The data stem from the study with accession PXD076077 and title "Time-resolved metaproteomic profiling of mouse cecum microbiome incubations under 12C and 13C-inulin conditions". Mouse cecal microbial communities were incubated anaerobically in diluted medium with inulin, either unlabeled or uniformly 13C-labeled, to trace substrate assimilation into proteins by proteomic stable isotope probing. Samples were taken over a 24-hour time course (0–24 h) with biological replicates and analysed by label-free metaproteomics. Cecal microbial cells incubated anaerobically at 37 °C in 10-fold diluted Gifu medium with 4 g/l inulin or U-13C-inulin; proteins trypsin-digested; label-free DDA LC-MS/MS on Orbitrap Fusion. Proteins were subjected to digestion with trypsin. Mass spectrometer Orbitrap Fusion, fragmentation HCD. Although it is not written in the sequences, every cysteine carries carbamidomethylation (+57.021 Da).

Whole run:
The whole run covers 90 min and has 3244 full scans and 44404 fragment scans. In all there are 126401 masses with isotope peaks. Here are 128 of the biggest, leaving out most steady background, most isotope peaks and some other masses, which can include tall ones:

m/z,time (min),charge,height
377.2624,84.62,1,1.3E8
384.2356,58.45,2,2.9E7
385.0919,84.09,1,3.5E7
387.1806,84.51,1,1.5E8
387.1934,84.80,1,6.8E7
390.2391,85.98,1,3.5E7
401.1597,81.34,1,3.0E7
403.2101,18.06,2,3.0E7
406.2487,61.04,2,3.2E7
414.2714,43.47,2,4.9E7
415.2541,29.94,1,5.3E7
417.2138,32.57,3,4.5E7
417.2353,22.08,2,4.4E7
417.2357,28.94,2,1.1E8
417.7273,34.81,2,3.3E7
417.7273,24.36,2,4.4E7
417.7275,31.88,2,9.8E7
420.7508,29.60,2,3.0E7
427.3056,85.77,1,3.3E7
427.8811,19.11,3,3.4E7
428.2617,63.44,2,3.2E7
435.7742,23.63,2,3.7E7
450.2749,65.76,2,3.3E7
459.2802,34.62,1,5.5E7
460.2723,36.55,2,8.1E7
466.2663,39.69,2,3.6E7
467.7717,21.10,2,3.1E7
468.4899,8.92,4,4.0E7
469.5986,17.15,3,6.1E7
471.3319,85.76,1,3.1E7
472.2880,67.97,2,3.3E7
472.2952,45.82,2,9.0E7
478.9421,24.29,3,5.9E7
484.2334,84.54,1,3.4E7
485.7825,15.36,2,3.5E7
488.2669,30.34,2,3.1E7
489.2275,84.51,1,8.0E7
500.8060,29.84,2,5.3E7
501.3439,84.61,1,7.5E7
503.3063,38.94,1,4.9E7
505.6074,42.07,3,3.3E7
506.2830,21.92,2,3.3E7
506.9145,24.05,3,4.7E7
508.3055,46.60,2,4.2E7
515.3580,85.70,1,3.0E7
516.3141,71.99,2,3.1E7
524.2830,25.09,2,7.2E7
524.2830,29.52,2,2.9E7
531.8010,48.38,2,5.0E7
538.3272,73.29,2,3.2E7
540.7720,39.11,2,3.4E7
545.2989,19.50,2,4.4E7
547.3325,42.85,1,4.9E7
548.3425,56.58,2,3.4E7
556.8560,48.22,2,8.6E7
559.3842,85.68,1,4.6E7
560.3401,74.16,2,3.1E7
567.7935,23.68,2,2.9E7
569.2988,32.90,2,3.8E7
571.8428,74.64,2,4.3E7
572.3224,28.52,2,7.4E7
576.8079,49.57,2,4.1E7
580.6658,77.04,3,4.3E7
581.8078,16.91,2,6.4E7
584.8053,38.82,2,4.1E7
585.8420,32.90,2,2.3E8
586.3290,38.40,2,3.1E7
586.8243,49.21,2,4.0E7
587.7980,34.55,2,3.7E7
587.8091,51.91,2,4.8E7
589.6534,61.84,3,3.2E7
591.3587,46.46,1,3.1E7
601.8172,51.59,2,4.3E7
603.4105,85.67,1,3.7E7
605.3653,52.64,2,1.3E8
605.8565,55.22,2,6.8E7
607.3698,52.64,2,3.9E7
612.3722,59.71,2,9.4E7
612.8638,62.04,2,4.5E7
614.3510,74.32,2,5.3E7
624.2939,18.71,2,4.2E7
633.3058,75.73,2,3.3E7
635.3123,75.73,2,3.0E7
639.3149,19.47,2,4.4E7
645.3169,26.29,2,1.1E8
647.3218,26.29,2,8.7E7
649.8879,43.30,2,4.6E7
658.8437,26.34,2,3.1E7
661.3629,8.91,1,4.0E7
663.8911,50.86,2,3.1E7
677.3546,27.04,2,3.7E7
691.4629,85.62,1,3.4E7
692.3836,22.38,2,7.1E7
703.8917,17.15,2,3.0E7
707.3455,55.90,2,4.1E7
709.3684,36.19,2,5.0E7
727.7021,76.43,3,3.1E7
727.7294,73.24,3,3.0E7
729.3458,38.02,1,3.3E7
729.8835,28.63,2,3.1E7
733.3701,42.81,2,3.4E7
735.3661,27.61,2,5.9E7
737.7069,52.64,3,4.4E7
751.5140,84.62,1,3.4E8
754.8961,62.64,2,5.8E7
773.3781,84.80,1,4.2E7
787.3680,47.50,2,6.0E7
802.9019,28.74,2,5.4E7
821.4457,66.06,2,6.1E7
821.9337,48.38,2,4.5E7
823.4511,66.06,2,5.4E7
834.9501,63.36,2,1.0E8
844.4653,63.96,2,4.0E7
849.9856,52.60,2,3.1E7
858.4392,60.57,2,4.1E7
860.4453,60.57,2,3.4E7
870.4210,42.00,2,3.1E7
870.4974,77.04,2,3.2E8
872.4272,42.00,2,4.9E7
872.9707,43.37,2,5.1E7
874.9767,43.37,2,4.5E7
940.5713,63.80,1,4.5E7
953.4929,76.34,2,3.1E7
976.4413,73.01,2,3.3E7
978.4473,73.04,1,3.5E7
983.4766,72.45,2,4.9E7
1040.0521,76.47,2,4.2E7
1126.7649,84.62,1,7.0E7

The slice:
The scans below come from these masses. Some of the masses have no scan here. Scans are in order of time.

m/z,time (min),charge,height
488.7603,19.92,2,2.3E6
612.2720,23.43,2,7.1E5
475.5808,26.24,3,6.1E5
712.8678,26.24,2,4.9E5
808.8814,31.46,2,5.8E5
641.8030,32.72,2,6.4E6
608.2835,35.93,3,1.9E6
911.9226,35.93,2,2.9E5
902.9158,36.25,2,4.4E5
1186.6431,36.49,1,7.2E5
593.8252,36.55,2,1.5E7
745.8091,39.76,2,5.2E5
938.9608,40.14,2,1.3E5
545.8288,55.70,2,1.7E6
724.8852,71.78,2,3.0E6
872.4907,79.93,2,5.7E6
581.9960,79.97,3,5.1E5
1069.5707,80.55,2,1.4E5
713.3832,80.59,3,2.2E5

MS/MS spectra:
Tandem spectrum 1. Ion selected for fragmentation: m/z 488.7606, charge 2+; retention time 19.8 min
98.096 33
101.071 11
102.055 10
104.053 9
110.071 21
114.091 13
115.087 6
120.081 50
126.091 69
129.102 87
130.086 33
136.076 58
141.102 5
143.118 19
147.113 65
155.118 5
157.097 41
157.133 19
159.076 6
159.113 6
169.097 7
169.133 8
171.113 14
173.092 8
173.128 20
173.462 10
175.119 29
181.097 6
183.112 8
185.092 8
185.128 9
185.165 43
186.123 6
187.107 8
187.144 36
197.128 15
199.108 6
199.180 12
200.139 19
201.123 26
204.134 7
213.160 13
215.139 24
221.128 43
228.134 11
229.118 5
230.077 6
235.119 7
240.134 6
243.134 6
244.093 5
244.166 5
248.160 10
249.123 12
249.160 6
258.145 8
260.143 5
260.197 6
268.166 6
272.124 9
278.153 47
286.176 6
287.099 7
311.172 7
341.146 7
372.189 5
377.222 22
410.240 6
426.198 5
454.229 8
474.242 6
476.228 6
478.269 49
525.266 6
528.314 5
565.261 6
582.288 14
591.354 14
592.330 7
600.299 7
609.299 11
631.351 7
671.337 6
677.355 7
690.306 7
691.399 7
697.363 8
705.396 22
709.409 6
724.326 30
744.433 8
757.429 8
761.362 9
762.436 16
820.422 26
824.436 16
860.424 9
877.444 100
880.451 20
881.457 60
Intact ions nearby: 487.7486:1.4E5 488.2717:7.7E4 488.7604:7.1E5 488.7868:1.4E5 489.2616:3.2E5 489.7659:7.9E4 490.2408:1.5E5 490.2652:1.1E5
Sequences that fit:
#1 VGDNITVMK, high
Assignments: 104.053 is M immonium | 129.102 is a(2) | 130.086 is y(1)-17 | 147.113 is y(1) | 157.097 is b(2) | 260.143 is y(2)-18 | 272.124 is b(3) | 278.153 is y(2) | 287.099 is int. GDN | 377.222 is y(3) | 478.269 is y(4) | 582.288 is b(6)-18 | 591.354 is y(5) | 600.299 is b(6) | 705.396 is y(6) | 820.422 is y(7) | 860.424 is y(8)-17 | 877.444 is y(8)

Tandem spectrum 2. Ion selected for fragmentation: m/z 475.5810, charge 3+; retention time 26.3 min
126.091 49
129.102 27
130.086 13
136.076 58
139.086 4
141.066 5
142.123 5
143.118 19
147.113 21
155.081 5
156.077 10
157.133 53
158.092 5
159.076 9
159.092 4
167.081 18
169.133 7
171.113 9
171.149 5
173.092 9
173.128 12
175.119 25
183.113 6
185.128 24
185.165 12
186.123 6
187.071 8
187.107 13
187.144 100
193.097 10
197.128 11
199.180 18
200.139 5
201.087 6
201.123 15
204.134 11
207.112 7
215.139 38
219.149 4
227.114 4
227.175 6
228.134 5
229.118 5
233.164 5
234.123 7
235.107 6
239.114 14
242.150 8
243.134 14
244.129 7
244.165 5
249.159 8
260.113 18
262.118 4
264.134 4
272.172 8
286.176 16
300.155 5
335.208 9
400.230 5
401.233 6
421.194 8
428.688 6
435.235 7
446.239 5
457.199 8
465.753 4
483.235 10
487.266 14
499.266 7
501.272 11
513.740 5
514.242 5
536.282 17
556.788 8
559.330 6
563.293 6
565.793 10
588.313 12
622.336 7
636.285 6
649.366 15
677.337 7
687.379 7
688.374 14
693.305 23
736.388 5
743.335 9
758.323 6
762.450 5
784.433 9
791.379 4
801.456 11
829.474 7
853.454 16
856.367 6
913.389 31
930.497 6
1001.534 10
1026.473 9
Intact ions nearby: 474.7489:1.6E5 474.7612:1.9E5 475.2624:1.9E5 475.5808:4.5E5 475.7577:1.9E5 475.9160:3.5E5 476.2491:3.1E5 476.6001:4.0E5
Sequences that fit:
#1 TIAIIGYGSQGHAH, high
Assignments: 136.076 is Y immonium | 156.077 is y(1) | 187.144 is a(2) | 197.128 is b(2)-18 | 215.139 is b(2) | 227.114 is y(2) | 286.176 is b(3) | 421.194 is y(4) | 428.688 is y(8)^2 | 457.199 is y(9)^2 | 513.740 is y(10)^2 | 514.242 is y(10)^2+i | 636.285 is y(6) | 693.305 is y(7) | 856.367 is y(8) | 913.389 is y(9) | 1026.473 is y(10)

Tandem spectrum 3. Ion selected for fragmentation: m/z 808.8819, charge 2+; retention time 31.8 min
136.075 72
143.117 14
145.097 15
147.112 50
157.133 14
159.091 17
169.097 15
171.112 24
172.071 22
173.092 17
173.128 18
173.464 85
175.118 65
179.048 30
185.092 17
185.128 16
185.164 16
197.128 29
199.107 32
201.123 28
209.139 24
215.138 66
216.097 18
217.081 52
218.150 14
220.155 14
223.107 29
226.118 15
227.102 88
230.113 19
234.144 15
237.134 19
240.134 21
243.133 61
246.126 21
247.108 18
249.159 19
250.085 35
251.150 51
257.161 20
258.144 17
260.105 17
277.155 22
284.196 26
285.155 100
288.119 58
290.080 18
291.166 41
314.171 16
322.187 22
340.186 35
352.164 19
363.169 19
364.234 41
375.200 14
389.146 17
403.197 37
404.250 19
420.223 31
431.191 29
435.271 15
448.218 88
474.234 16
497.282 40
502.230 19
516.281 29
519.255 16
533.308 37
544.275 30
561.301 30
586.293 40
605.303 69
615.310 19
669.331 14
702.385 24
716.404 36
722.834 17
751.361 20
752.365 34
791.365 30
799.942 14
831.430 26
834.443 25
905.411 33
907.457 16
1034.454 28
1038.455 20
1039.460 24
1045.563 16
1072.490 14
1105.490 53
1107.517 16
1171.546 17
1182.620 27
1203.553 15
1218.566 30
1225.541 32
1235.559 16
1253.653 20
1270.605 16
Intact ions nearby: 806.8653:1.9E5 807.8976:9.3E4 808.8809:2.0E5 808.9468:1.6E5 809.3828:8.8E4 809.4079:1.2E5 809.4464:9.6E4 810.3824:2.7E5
Sequences that fit:
#1 TAPEIAENGEPGEFR, fairly high
Assignments: 145.097 is a(2) | 173.092 is b(2) | 175.118 is y(1) | 322.187 is y(2) | 605.303 is y(5) | 722.834 is y(13)^2 | 791.365 is y(7) | 905.411 is y(8) | 1034.454 is y(9) | 1105.490 is y(10) | 1218.566 is y(11)

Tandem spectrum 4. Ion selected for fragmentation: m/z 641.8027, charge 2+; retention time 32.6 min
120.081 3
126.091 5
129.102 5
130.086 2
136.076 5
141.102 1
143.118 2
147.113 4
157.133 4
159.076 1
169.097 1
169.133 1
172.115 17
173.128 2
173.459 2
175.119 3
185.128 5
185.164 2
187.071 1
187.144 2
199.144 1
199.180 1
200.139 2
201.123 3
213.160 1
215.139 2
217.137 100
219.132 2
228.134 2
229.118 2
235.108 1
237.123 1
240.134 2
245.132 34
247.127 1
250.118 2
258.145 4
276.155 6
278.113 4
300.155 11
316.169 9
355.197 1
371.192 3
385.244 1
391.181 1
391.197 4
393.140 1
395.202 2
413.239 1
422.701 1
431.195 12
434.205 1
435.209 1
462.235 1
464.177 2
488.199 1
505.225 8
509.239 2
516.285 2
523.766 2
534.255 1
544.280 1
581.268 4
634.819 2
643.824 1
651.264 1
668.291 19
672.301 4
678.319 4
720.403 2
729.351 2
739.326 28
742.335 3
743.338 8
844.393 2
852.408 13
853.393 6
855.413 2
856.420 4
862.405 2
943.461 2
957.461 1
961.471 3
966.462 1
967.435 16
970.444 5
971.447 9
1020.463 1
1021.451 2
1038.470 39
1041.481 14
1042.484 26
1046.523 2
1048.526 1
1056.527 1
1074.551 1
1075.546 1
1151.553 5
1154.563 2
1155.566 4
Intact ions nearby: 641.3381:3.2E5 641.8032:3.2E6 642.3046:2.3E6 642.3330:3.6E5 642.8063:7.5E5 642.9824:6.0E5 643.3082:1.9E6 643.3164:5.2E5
Sequences that fit:
#1 MLADIAYNDEK, high
Assignments: 129.102 is y(1)-18 | 130.086 is y(1)-17 | 136.076 is Y immonium | 147.113 is y(1) | 157.133 is int. LA-28 | 159.076 is int. AD-28 | 185.128 is int. LA | 187.071 is int. AD | 201.123 is int. DI-28 | 217.137 is a(2) | 229.118 is int. DI | 235.108 is int. AY | 245.132 is b(2) | 250.118 is int. YN-28 | 258.145 is y(2)-18 | 276.155 is y(2) | 278.113 is int. YN | 300.155 is int. LAD | 316.169 is b(3) | 371.192 is int. ADIA | 391.181 is y(3) | 393.140 is int. YND | 413.239 is int. LADI | 431.195 is b(4) | 462.235 is int. IAYN | 464.177 is int. AYND | 488.199 is y(4)-17 | 505.225 is y(4) | 516.285 is a(5) | 544.280 is b(5) | 651.264 is y(5)-17 | 668.291 is y(5) | 739.326 is y(6) | 852.408 is y(7) | 967.435 is y(8) | 1020.463 is y(9)-18 | 1021.451 is y(9)-17 | 1038.470 is y(9) | 1151.553 is y(10)

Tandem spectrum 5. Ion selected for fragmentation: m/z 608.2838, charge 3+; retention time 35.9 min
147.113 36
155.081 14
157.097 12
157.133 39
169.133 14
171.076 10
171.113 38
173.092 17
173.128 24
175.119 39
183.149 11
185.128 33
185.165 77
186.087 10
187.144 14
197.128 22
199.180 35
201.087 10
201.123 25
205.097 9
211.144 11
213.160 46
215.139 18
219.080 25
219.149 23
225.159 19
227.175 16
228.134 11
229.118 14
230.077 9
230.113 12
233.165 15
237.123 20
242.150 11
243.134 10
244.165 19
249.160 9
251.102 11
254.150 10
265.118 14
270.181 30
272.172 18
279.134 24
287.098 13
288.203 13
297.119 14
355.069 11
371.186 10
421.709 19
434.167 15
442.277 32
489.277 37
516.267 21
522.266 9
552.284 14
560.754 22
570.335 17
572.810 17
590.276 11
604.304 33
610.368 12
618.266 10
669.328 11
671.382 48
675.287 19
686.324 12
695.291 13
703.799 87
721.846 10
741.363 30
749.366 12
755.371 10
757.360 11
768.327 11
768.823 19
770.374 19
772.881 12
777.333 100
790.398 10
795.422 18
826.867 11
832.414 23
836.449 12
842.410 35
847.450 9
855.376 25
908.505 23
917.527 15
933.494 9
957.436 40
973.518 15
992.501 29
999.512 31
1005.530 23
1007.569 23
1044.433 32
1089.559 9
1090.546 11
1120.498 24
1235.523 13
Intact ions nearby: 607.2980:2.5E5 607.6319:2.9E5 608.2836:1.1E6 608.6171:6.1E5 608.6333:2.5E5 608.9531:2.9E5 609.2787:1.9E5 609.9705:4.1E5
Sequences that fit:
#1 LGVFGNDYDTHDGTGVR, high
Assignments: 171.113 is b(2) | 175.119 is y(1) | 270.181 is b(3) | 287.098 is int. GND | 371.186 is y(7)^2 | 421.709 is y(8)^2 | 434.167 is int. FGND | 489.277 is y(5) | 560.754 is y(10)^2 | 604.304 is y(6) | 618.266 is y(11)^2 | 675.287 is y(12)^2 | 695.291 is y(13)-17^2 | 703.799 is y(13)^2 | 741.363 is y(7) | 768.327 is y(14)-18^2 | 768.823 is y(14)-17^2 | 777.333 is y(14)^2 | 826.867 is y(15)^2 | 842.410 is y(8) | 855.376 is y(16)^2 | 957.436 is y(9) | 1120.498 is y(10) | 1235.523 is y(11)

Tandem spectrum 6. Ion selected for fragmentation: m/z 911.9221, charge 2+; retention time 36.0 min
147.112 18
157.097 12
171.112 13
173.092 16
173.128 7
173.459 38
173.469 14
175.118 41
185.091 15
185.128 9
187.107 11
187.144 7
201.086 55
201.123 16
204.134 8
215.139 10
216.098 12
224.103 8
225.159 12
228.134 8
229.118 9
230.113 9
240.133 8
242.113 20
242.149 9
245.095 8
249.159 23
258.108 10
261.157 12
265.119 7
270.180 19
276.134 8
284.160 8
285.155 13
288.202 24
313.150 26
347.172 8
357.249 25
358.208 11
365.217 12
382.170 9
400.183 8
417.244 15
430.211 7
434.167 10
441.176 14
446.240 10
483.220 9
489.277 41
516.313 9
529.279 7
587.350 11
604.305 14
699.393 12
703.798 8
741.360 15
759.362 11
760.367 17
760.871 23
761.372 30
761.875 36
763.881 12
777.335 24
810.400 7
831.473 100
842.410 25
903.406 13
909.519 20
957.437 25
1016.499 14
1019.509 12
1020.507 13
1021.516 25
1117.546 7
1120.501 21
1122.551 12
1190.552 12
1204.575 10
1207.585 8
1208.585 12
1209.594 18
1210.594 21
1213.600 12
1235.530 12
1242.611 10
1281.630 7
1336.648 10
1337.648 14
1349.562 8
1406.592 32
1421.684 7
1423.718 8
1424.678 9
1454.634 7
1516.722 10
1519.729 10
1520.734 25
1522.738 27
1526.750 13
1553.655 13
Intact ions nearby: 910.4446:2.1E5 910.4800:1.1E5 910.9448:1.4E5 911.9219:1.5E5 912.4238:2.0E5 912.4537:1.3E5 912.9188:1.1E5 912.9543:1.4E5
The same neutral mass as scan 5, at another charge and at about the same time. Shared peaks include that scan's y(6), y(7), y(8), y(9), y(10), y(11), y(13)^2 and y(14)^2.
Sequences that fit:
#1 LGVFGNDYDTHDGTGVR, high
Assignments: 171.112 is b(2) | 175.118 is y(1) | 216.098 is int. GTG | 270.180 is b(3) | 417.244 is b(4) | 434.167 is int. FGND | 489.277 is y(5) | 604.305 is y(6) | 703.798 is y(13)^2 | 741.360 is y(7) | 777.335 is y(14)^2 | 842.410 is y(8) | 903.406 is prec-17^2 | 957.437 is y(9) | 1120.501 is y(10) | 1235.530 is y(11) | 1349.562 is y(12) | 1406.592 is y(13) | 1553.655 is y(14)

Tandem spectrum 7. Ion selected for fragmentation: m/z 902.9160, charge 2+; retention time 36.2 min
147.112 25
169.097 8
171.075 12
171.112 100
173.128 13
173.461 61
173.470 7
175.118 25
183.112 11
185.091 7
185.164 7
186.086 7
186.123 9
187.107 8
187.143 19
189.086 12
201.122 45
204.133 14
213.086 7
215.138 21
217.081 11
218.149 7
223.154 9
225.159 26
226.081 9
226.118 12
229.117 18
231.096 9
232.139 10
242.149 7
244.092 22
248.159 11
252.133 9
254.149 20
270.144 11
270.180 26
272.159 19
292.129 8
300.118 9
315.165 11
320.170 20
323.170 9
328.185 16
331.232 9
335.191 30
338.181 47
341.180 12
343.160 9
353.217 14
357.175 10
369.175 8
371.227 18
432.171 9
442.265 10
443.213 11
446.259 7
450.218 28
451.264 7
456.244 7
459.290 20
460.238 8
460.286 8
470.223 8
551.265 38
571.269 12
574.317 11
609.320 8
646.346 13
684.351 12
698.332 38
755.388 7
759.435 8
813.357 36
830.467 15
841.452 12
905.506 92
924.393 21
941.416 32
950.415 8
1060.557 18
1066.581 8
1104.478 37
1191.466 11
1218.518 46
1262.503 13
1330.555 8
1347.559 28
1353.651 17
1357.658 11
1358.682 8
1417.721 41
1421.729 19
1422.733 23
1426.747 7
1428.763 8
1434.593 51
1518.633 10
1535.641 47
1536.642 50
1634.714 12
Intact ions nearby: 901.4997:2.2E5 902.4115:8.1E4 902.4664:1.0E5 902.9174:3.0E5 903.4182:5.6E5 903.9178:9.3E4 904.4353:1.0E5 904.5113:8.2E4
Sequences that fit:
#1 VAVTSENYQDFTDSTK, high
Assignments: 147.112 is y(1) | 171.112 is b(2) | 248.159 is y(2) | 254.149 is int. AVT-18 | 270.180 is b(3) | 272.159 is int. AVT | 335.191 is y(3) | 353.217 is b(4)-18 | 371.227 is b(4) | 432.171 is int. TSEN | 450.218 is y(4) | 551.265 is y(5) | 698.332 is y(6) | 813.357 is y(7) | 924.393 is y(8)-17 | 941.416 is y(8) | 1104.478 is y(9) | 1218.518 is y(10) | 1347.559 is y(11) | 1434.593 is y(12) | 1535.641 is y(13) | 1536.642 is y(13)+i | 1634.714 is y(14)

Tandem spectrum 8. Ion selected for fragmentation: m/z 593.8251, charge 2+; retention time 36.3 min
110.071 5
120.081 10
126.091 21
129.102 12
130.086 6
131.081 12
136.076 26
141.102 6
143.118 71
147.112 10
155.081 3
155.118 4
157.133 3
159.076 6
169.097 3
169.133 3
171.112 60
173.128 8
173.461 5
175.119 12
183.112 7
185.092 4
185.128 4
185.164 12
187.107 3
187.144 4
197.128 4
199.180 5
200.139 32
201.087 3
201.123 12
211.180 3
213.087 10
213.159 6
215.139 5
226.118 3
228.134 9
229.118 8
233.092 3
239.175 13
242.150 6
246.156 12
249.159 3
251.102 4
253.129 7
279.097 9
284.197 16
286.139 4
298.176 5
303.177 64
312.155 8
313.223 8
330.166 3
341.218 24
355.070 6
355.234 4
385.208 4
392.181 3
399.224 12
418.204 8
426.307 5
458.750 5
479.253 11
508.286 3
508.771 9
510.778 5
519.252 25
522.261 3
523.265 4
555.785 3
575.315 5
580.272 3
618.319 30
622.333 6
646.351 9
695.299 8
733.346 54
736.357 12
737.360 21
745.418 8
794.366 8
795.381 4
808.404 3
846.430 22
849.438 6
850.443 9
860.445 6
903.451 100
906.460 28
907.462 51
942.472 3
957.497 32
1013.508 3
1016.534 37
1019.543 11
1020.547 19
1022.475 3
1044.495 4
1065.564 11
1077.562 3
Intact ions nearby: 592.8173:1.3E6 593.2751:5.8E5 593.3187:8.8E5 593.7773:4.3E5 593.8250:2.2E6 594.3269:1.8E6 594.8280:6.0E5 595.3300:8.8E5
Sequences that fit:
#1 AVIGLDVTDQR, high
Assignments: 143.118 is a(2) | 171.112 is b(2) | 173.128 is int. VT-28 | 175.119 is y(1) | 183.112 is int. VT-18 | 185.164 is int. VI-28 | 201.123 is int. VT | 213.159 is int. VI | 229.118 is int. LD | 284.197 is b(3) | 286.139 is int. GLD | 303.177 is y(2) | 313.223 is a(4) | 341.218 is b(4) | 385.208 is int. GLDV | 399.224 is int. IGLD | 418.204 is y(3) | 508.771 is y(9)^2 | 519.252 is y(4) | 618.319 is y(5) | 733.346 is y(6) | 846.430 is y(7) | 903.451 is y(8) | 1016.534 is y(9)

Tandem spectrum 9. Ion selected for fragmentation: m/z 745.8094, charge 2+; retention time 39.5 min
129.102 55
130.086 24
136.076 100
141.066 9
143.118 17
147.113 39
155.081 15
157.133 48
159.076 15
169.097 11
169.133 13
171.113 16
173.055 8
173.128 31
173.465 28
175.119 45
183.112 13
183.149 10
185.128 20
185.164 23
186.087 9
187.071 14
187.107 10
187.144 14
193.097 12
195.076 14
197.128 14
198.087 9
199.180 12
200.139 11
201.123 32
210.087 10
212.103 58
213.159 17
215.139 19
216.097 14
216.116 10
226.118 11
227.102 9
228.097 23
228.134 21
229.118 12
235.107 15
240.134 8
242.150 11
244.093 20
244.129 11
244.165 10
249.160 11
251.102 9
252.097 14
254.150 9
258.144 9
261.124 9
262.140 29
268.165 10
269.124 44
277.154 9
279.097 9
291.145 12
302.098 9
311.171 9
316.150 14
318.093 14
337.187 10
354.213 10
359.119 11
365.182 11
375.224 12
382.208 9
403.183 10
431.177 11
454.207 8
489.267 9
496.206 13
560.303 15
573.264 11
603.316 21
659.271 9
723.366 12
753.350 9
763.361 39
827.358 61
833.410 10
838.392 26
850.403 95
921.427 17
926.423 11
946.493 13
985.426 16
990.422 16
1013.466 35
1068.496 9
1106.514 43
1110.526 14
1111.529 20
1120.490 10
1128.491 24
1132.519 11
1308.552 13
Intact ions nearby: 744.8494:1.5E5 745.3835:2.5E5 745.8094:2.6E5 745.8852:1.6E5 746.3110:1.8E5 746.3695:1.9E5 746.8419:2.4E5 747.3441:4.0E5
Sequences that fit:
#1 GDADFM[Oxidation]DYANIDK, high
Assignments: 129.102 is y(1)-18 | 130.086 is y(1)-17 | 136.076 is Y immonium | 147.113 is y(1) | 173.055 is b(2) | 216.097 is a(3) | 244.093 is b(3) | 244.129 is y(2)-18 | 262.140 is y(2) | 359.119 is b(4) | 375.224 is y(3) | 489.267 is y(4) | 560.303 is y(5) | 723.366 is y(6) | 838.392 is y(7) | 921.427 is y(8)-64 | 985.426 is y(8) | 1068.496 is y(9)-64

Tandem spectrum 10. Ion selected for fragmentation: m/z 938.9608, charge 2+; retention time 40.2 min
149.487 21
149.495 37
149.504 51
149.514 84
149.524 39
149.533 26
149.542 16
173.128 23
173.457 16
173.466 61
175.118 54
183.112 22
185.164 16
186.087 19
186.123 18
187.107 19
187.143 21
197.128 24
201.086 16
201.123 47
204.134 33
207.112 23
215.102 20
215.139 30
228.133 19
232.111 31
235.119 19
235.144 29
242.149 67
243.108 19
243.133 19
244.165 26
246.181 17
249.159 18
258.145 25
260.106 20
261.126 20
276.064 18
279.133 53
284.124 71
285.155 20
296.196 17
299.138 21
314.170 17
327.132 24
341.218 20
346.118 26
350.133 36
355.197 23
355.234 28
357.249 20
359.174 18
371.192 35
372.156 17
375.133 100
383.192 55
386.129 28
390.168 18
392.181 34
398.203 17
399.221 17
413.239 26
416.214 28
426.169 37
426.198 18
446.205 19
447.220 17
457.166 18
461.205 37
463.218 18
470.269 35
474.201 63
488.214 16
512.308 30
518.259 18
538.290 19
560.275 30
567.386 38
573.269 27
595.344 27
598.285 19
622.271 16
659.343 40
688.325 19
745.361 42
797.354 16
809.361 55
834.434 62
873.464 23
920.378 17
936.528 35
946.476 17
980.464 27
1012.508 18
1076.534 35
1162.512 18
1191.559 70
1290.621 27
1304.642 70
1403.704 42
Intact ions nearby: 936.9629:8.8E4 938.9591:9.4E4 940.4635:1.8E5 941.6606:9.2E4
Sequences that fit: no peptide assigned

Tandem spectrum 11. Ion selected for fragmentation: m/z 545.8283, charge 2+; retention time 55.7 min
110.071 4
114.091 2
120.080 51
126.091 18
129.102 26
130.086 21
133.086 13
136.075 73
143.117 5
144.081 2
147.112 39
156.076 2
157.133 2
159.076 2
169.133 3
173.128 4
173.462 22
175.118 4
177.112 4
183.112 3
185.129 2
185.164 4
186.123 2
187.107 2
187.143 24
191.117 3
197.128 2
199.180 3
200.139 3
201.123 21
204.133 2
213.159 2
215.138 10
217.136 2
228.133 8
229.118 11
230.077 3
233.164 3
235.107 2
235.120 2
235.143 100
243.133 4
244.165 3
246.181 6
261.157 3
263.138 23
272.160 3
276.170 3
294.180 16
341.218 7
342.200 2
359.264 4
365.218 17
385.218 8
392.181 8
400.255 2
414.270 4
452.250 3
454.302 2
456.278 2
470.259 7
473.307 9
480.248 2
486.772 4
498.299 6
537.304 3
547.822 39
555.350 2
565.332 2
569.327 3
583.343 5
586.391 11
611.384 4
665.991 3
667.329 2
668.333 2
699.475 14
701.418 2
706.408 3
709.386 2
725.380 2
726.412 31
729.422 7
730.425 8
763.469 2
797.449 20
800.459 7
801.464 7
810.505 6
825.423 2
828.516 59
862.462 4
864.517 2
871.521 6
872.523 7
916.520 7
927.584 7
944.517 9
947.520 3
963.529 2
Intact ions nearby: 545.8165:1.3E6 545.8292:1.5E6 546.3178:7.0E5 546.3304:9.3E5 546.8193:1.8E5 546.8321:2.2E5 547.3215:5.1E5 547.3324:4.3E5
Sequences that fit:
#1 YVEILNVIK, high
Assignments: 129.102 is y(1)-18 | 130.086 is y(1)-17 | 136.075 is Y immonium | 147.112 is y(1) | 235.143 is a(2) | 263.138 is b(2) | 341.218 is int. ILN | 342.200 is int. VEI | 359.264 is y(3) | 392.181 is b(3) | 456.278 is y(4)-17 | 470.259 is int. EILN | 473.307 is y(4) | 586.391 is y(5) | 699.475 is y(6) | 810.505 is y(7)-18 | 828.516 is y(7) | 927.584 is y(8)
Likely also present: RLDILDAFK (2+, m/z 545.82): 294.180 is y(2) | 365.218 is y(3) | 385.218 is b(3) | 480.248 is y(4) | 498.299 is b(4) | 611.384 is b(5) | 706.408 is y(6) | 726.412 is b(6) | 797.449 is b(7) | 944.517 is b(8)

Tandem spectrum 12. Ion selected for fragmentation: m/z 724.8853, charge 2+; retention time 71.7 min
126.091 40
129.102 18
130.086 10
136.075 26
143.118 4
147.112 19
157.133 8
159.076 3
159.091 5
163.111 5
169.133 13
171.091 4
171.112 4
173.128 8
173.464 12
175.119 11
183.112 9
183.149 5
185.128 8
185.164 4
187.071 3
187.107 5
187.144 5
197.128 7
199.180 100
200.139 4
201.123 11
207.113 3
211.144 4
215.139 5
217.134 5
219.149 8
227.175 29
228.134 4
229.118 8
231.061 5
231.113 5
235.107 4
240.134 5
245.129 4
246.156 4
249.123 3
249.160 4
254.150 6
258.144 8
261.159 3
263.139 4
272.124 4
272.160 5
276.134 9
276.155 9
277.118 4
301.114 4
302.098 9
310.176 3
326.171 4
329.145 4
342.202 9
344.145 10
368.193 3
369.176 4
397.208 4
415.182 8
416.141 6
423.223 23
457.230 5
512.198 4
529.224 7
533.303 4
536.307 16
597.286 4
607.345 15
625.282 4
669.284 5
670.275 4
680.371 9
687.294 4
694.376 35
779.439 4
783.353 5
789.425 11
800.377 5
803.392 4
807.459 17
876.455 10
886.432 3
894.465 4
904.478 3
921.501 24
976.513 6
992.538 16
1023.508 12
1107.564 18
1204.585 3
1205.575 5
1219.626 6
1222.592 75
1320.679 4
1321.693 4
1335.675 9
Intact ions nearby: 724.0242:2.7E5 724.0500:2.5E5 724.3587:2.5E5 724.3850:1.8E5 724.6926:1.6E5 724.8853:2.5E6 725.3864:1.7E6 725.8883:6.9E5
Sequences that fit:
#1 LLDN[Deamidated]ANLSALFEK, high
Assignments: 129.102 is y(1)-18 | 130.086 is y(1)-17 | 147.112 is y(1) | 157.133 is int. AL-28 | 159.076 is int. SA | 173.128 is int. LS-28 | 183.112 is int. LS-18 | 185.128 is int. AL | 187.071 is int. N[Deamidated]A | 199.180 is a(2) | 200.139 is int. NL-28 | 201.123 is int. LS | 227.175 is b(2) | 228.134 is int. NL | 229.118 is int. LD | 231.061 is int. DN[Deamidated] | 249.123 is int. FE-28 | 254.150 is int. LSA-18 | 258.144 is y(2)-18 | 261.159 is int. LF | 272.160 is int. LSA | 276.155 is y(2) | 277.118 is int. FE | 301.114 is int. N[Deamidated]AN | 302.098 is int. DN[Deamidated]A | 342.202 is b(3) | 344.145 is int. LDN[Deamidated] | 415.182 is int. LDN[Deamidated]A | 416.141 is int. DN[Deamidated]AN | 423.223 is y(3) | 457.230 is b(4) | 536.307 is y(4) | 607.345 is y(5) | 625.282 is b(6)-17 | 694.376 is y(6) | 807.459 is y(7) | 904.478 is y(8)-17 | 921.501 is y(8) | 992.538 is y(9) | 1107.564 is y(10) | 1204.585 is y(11)-18 | 1205.575 is y(11)-17 | 1222.592 is y(11) | 1335.675 is y(12)

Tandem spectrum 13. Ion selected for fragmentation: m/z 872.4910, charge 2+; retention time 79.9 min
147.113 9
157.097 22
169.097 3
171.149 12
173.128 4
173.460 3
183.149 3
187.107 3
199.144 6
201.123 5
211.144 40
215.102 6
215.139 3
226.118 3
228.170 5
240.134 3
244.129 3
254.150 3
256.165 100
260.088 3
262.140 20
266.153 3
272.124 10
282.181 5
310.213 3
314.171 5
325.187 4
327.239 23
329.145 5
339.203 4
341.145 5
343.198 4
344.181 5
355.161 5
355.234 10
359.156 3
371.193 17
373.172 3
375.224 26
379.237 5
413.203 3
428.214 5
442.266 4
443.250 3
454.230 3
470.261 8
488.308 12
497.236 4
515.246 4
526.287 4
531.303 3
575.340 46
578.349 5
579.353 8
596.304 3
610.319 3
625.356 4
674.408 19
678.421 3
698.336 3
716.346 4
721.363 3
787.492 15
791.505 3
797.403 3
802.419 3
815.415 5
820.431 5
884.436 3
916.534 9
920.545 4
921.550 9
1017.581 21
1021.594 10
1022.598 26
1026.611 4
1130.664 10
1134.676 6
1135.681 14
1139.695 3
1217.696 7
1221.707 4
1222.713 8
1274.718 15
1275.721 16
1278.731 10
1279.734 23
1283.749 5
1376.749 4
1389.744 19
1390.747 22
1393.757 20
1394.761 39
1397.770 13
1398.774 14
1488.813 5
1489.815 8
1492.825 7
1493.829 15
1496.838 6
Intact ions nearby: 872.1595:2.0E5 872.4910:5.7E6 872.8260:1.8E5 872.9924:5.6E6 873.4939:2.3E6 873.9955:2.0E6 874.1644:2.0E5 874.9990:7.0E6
Sequences that fit:
#1 VGVVDGSLTELVSILDK, high
Assignments: 147.113 is y(1) | 157.097 is b(2) | 228.170 is a(3) | 244.129 is y(2)-18 | 256.165 is b(3) | 260.088 is int. DGS | 262.140 is y(2) | 272.124 is int. VDG | 314.171 is int. VVD | 327.239 is a(4) | 344.181 is int. LTE | 355.234 is b(4) | 359.156 is int. VDGS | 371.193 is int. GVVD | 373.172 is int. DGSL | 375.224 is y(3) | 442.266 is a(5) | 443.250 is int. TELV | 470.261 is b(5) | 488.308 is y(4) | 575.340 is y(5) | 596.304 is b(7)-18 | 674.408 is y(6) | 787.492 is y(7) | 916.534 is y(8) | 1017.581 is y(9) | 1130.664 is y(10) | 1217.696 is y(11) | 1274.718 is y(12) | 1275.721 is y(12)+i | 1389.744 is y(13) | 1390.747 is y(13)+i | 1488.813 is y(14) | 1489.815 is y(14)+i

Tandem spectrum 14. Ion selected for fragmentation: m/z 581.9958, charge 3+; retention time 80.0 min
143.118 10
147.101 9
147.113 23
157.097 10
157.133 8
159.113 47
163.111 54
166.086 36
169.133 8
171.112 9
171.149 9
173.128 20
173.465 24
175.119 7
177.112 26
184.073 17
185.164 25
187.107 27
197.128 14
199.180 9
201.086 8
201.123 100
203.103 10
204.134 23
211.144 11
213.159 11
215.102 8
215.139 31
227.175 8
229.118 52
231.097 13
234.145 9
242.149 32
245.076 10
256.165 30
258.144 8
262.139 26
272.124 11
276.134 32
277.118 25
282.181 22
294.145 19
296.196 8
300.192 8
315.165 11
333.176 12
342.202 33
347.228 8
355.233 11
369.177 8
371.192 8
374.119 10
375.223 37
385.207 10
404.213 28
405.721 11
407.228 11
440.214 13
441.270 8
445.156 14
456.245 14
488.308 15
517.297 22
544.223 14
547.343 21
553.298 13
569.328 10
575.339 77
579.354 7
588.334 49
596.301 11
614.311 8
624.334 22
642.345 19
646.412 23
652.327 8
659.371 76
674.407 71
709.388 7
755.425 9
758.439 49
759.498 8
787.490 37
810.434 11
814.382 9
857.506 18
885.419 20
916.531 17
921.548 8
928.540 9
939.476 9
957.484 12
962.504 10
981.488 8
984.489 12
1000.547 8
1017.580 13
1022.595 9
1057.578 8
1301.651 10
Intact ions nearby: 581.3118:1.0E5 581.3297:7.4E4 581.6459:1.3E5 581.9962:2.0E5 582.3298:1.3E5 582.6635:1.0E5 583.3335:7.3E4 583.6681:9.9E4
Same neutral mass as scan 13, at another charge and at about the same time. The peaks in common include that scan's y(2), y(3), y(4), y(5), y(6), y(7), y(8) and y(9).
Sequences that fit:
#1 VGVVDGSLTELVSILDK, high
Assignments: 147.113 is y(1) | 157.097 is b(2) | 256.165 is b(3) | 258.144 is int. GSL | 262.139 is y(2) | 272.124 is int. VDG | 282.181 is int. LVS-18 | 300.192 is int. LVS | 342.202 is int. ELV | 355.233 is b(4) | 371.192 is int. GVVD | 375.223 is y(3) | 488.308 is y(4) | 575.339 is y(5) | 596.301 is b(7)-18 | 614.311 is b(7) | 674.407 is y(6) | 709.388 is b(8)-18 | 787.490 is y(7) | 810.434 is b(9)-18 | 916.531 is y(8) | 939.476 is b(10)-18 | 957.484 is b(10) | 1000.547 is y(9)-17 | 1017.580 is y(9)

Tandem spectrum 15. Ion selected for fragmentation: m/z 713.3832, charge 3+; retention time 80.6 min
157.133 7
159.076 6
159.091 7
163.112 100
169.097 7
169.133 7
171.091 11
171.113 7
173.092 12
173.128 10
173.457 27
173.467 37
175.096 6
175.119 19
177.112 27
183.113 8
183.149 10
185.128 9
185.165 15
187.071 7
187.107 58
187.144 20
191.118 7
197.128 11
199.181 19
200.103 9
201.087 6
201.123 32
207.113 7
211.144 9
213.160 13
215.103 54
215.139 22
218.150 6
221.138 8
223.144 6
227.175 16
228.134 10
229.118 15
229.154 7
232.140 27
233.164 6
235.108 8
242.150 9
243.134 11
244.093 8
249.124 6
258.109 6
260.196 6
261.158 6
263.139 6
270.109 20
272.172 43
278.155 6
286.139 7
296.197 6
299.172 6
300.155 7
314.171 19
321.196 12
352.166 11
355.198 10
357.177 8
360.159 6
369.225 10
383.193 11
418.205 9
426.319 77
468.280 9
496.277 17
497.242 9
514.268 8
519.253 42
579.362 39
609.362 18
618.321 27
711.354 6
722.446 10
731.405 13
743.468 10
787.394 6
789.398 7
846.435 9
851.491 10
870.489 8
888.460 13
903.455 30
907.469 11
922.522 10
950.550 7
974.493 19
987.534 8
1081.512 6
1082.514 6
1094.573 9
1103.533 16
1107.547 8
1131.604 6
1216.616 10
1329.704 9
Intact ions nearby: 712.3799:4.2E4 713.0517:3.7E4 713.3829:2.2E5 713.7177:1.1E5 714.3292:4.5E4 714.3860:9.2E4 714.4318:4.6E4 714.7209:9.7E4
Sequences that fit:
#1 DVVPGDILLLEAGDLVTADGR, high
Assignments: 175.119 is y(1) | 187.107 is a(2) | 215.103 is b(2) | 232.140 is y(2) | 244.093 is int. AGD | 258.109 is int. EAG | 270.109 is int. PGD | 286.139 is int. GDI | 296.197 is int. VVP | 314.171 is b(3) | 357.177 is int. AGDL | 383.193 is int. PGDI | 418.205 is y(4) | 496.277 is int. PGDIL | 519.253 is y(5) | 609.362 is int. PGDILL | 618.321 is y(6) | 731.405 is y(7) | 846.435 is y(8) | 903.455 is y(9) | 922.522 is b(9) | 974.493 is y(10) | 1103.533 is y(11) | 1216.616 is y(12) | 1329.704 is y(13)

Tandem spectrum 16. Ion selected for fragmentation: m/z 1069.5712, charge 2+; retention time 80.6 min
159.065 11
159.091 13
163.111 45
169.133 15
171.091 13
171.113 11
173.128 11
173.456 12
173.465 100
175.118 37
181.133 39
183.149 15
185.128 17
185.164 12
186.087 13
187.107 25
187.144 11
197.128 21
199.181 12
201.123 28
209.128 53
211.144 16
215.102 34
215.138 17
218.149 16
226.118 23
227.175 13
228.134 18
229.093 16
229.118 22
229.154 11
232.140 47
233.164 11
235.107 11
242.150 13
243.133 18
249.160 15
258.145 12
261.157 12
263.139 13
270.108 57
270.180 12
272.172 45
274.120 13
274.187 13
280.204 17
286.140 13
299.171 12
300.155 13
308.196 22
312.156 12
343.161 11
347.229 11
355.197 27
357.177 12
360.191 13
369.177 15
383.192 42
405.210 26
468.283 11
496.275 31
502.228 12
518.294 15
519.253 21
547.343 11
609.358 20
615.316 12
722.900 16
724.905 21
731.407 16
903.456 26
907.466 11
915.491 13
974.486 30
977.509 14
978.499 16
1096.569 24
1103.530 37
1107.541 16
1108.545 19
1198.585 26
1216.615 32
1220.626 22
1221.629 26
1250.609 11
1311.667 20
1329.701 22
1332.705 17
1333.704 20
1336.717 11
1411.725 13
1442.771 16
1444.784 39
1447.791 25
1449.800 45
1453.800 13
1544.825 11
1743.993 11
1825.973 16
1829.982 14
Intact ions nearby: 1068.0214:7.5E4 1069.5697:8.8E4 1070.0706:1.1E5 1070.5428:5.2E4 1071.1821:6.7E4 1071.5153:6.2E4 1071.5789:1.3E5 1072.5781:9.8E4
Same neutral mass as scan 15, at another charge and at about the same time. Shared peaks include scan 15's y(2), y(5), y(7), y(9), y(10), y(11), y(12) and y(13).
Sequences that fit:
#1 DVVPGDILLLEAGDLVTADGR, high
Assignments: 175.118 is y(1) | 187.107 is a(2) | 215.102 is b(2) | 232.140 is y(2) | 502.228 is y(5)-17 | 519.253 is y(5) | 731.407 is y(7) | 903.456 is y(9) | 974.486 is y(10) | 1103.530 is y(11) | 1216.615 is y(12) | 1329.701 is y(13) | 1442.771 is y(14)

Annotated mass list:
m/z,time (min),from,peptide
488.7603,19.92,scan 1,VGDNITVMK
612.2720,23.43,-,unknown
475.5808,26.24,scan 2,TIAIIGYGSQGHAH
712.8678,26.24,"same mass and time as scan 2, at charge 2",TIAIIGYGSQGHAH
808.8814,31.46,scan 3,TAPEIAENGEPGEFR
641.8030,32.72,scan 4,MLADIAYNDEK
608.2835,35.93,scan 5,LGVFGNDYDTHDGTGVR
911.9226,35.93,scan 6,LGVFGNDYDTHDGTGVR
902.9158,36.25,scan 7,VAVTSENYQDFTDSTK
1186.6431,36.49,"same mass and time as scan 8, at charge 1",AVIGLDVTDQR
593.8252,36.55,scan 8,AVIGLDVTDQR
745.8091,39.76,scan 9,GDADFM[Oxidation]DYANIDK
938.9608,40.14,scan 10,unknown
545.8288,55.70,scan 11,YVEILNVIK
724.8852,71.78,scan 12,LLDN[Deamidated]ANLSALFEK
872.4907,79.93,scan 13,VGVVDGSLTELVSILDK
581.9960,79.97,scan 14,VGVVDGSLTELVSILDK
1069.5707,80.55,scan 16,DVVPGDILLLEAGDLVTADGR
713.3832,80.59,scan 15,DVVPGDILLLEAGDLVTADGR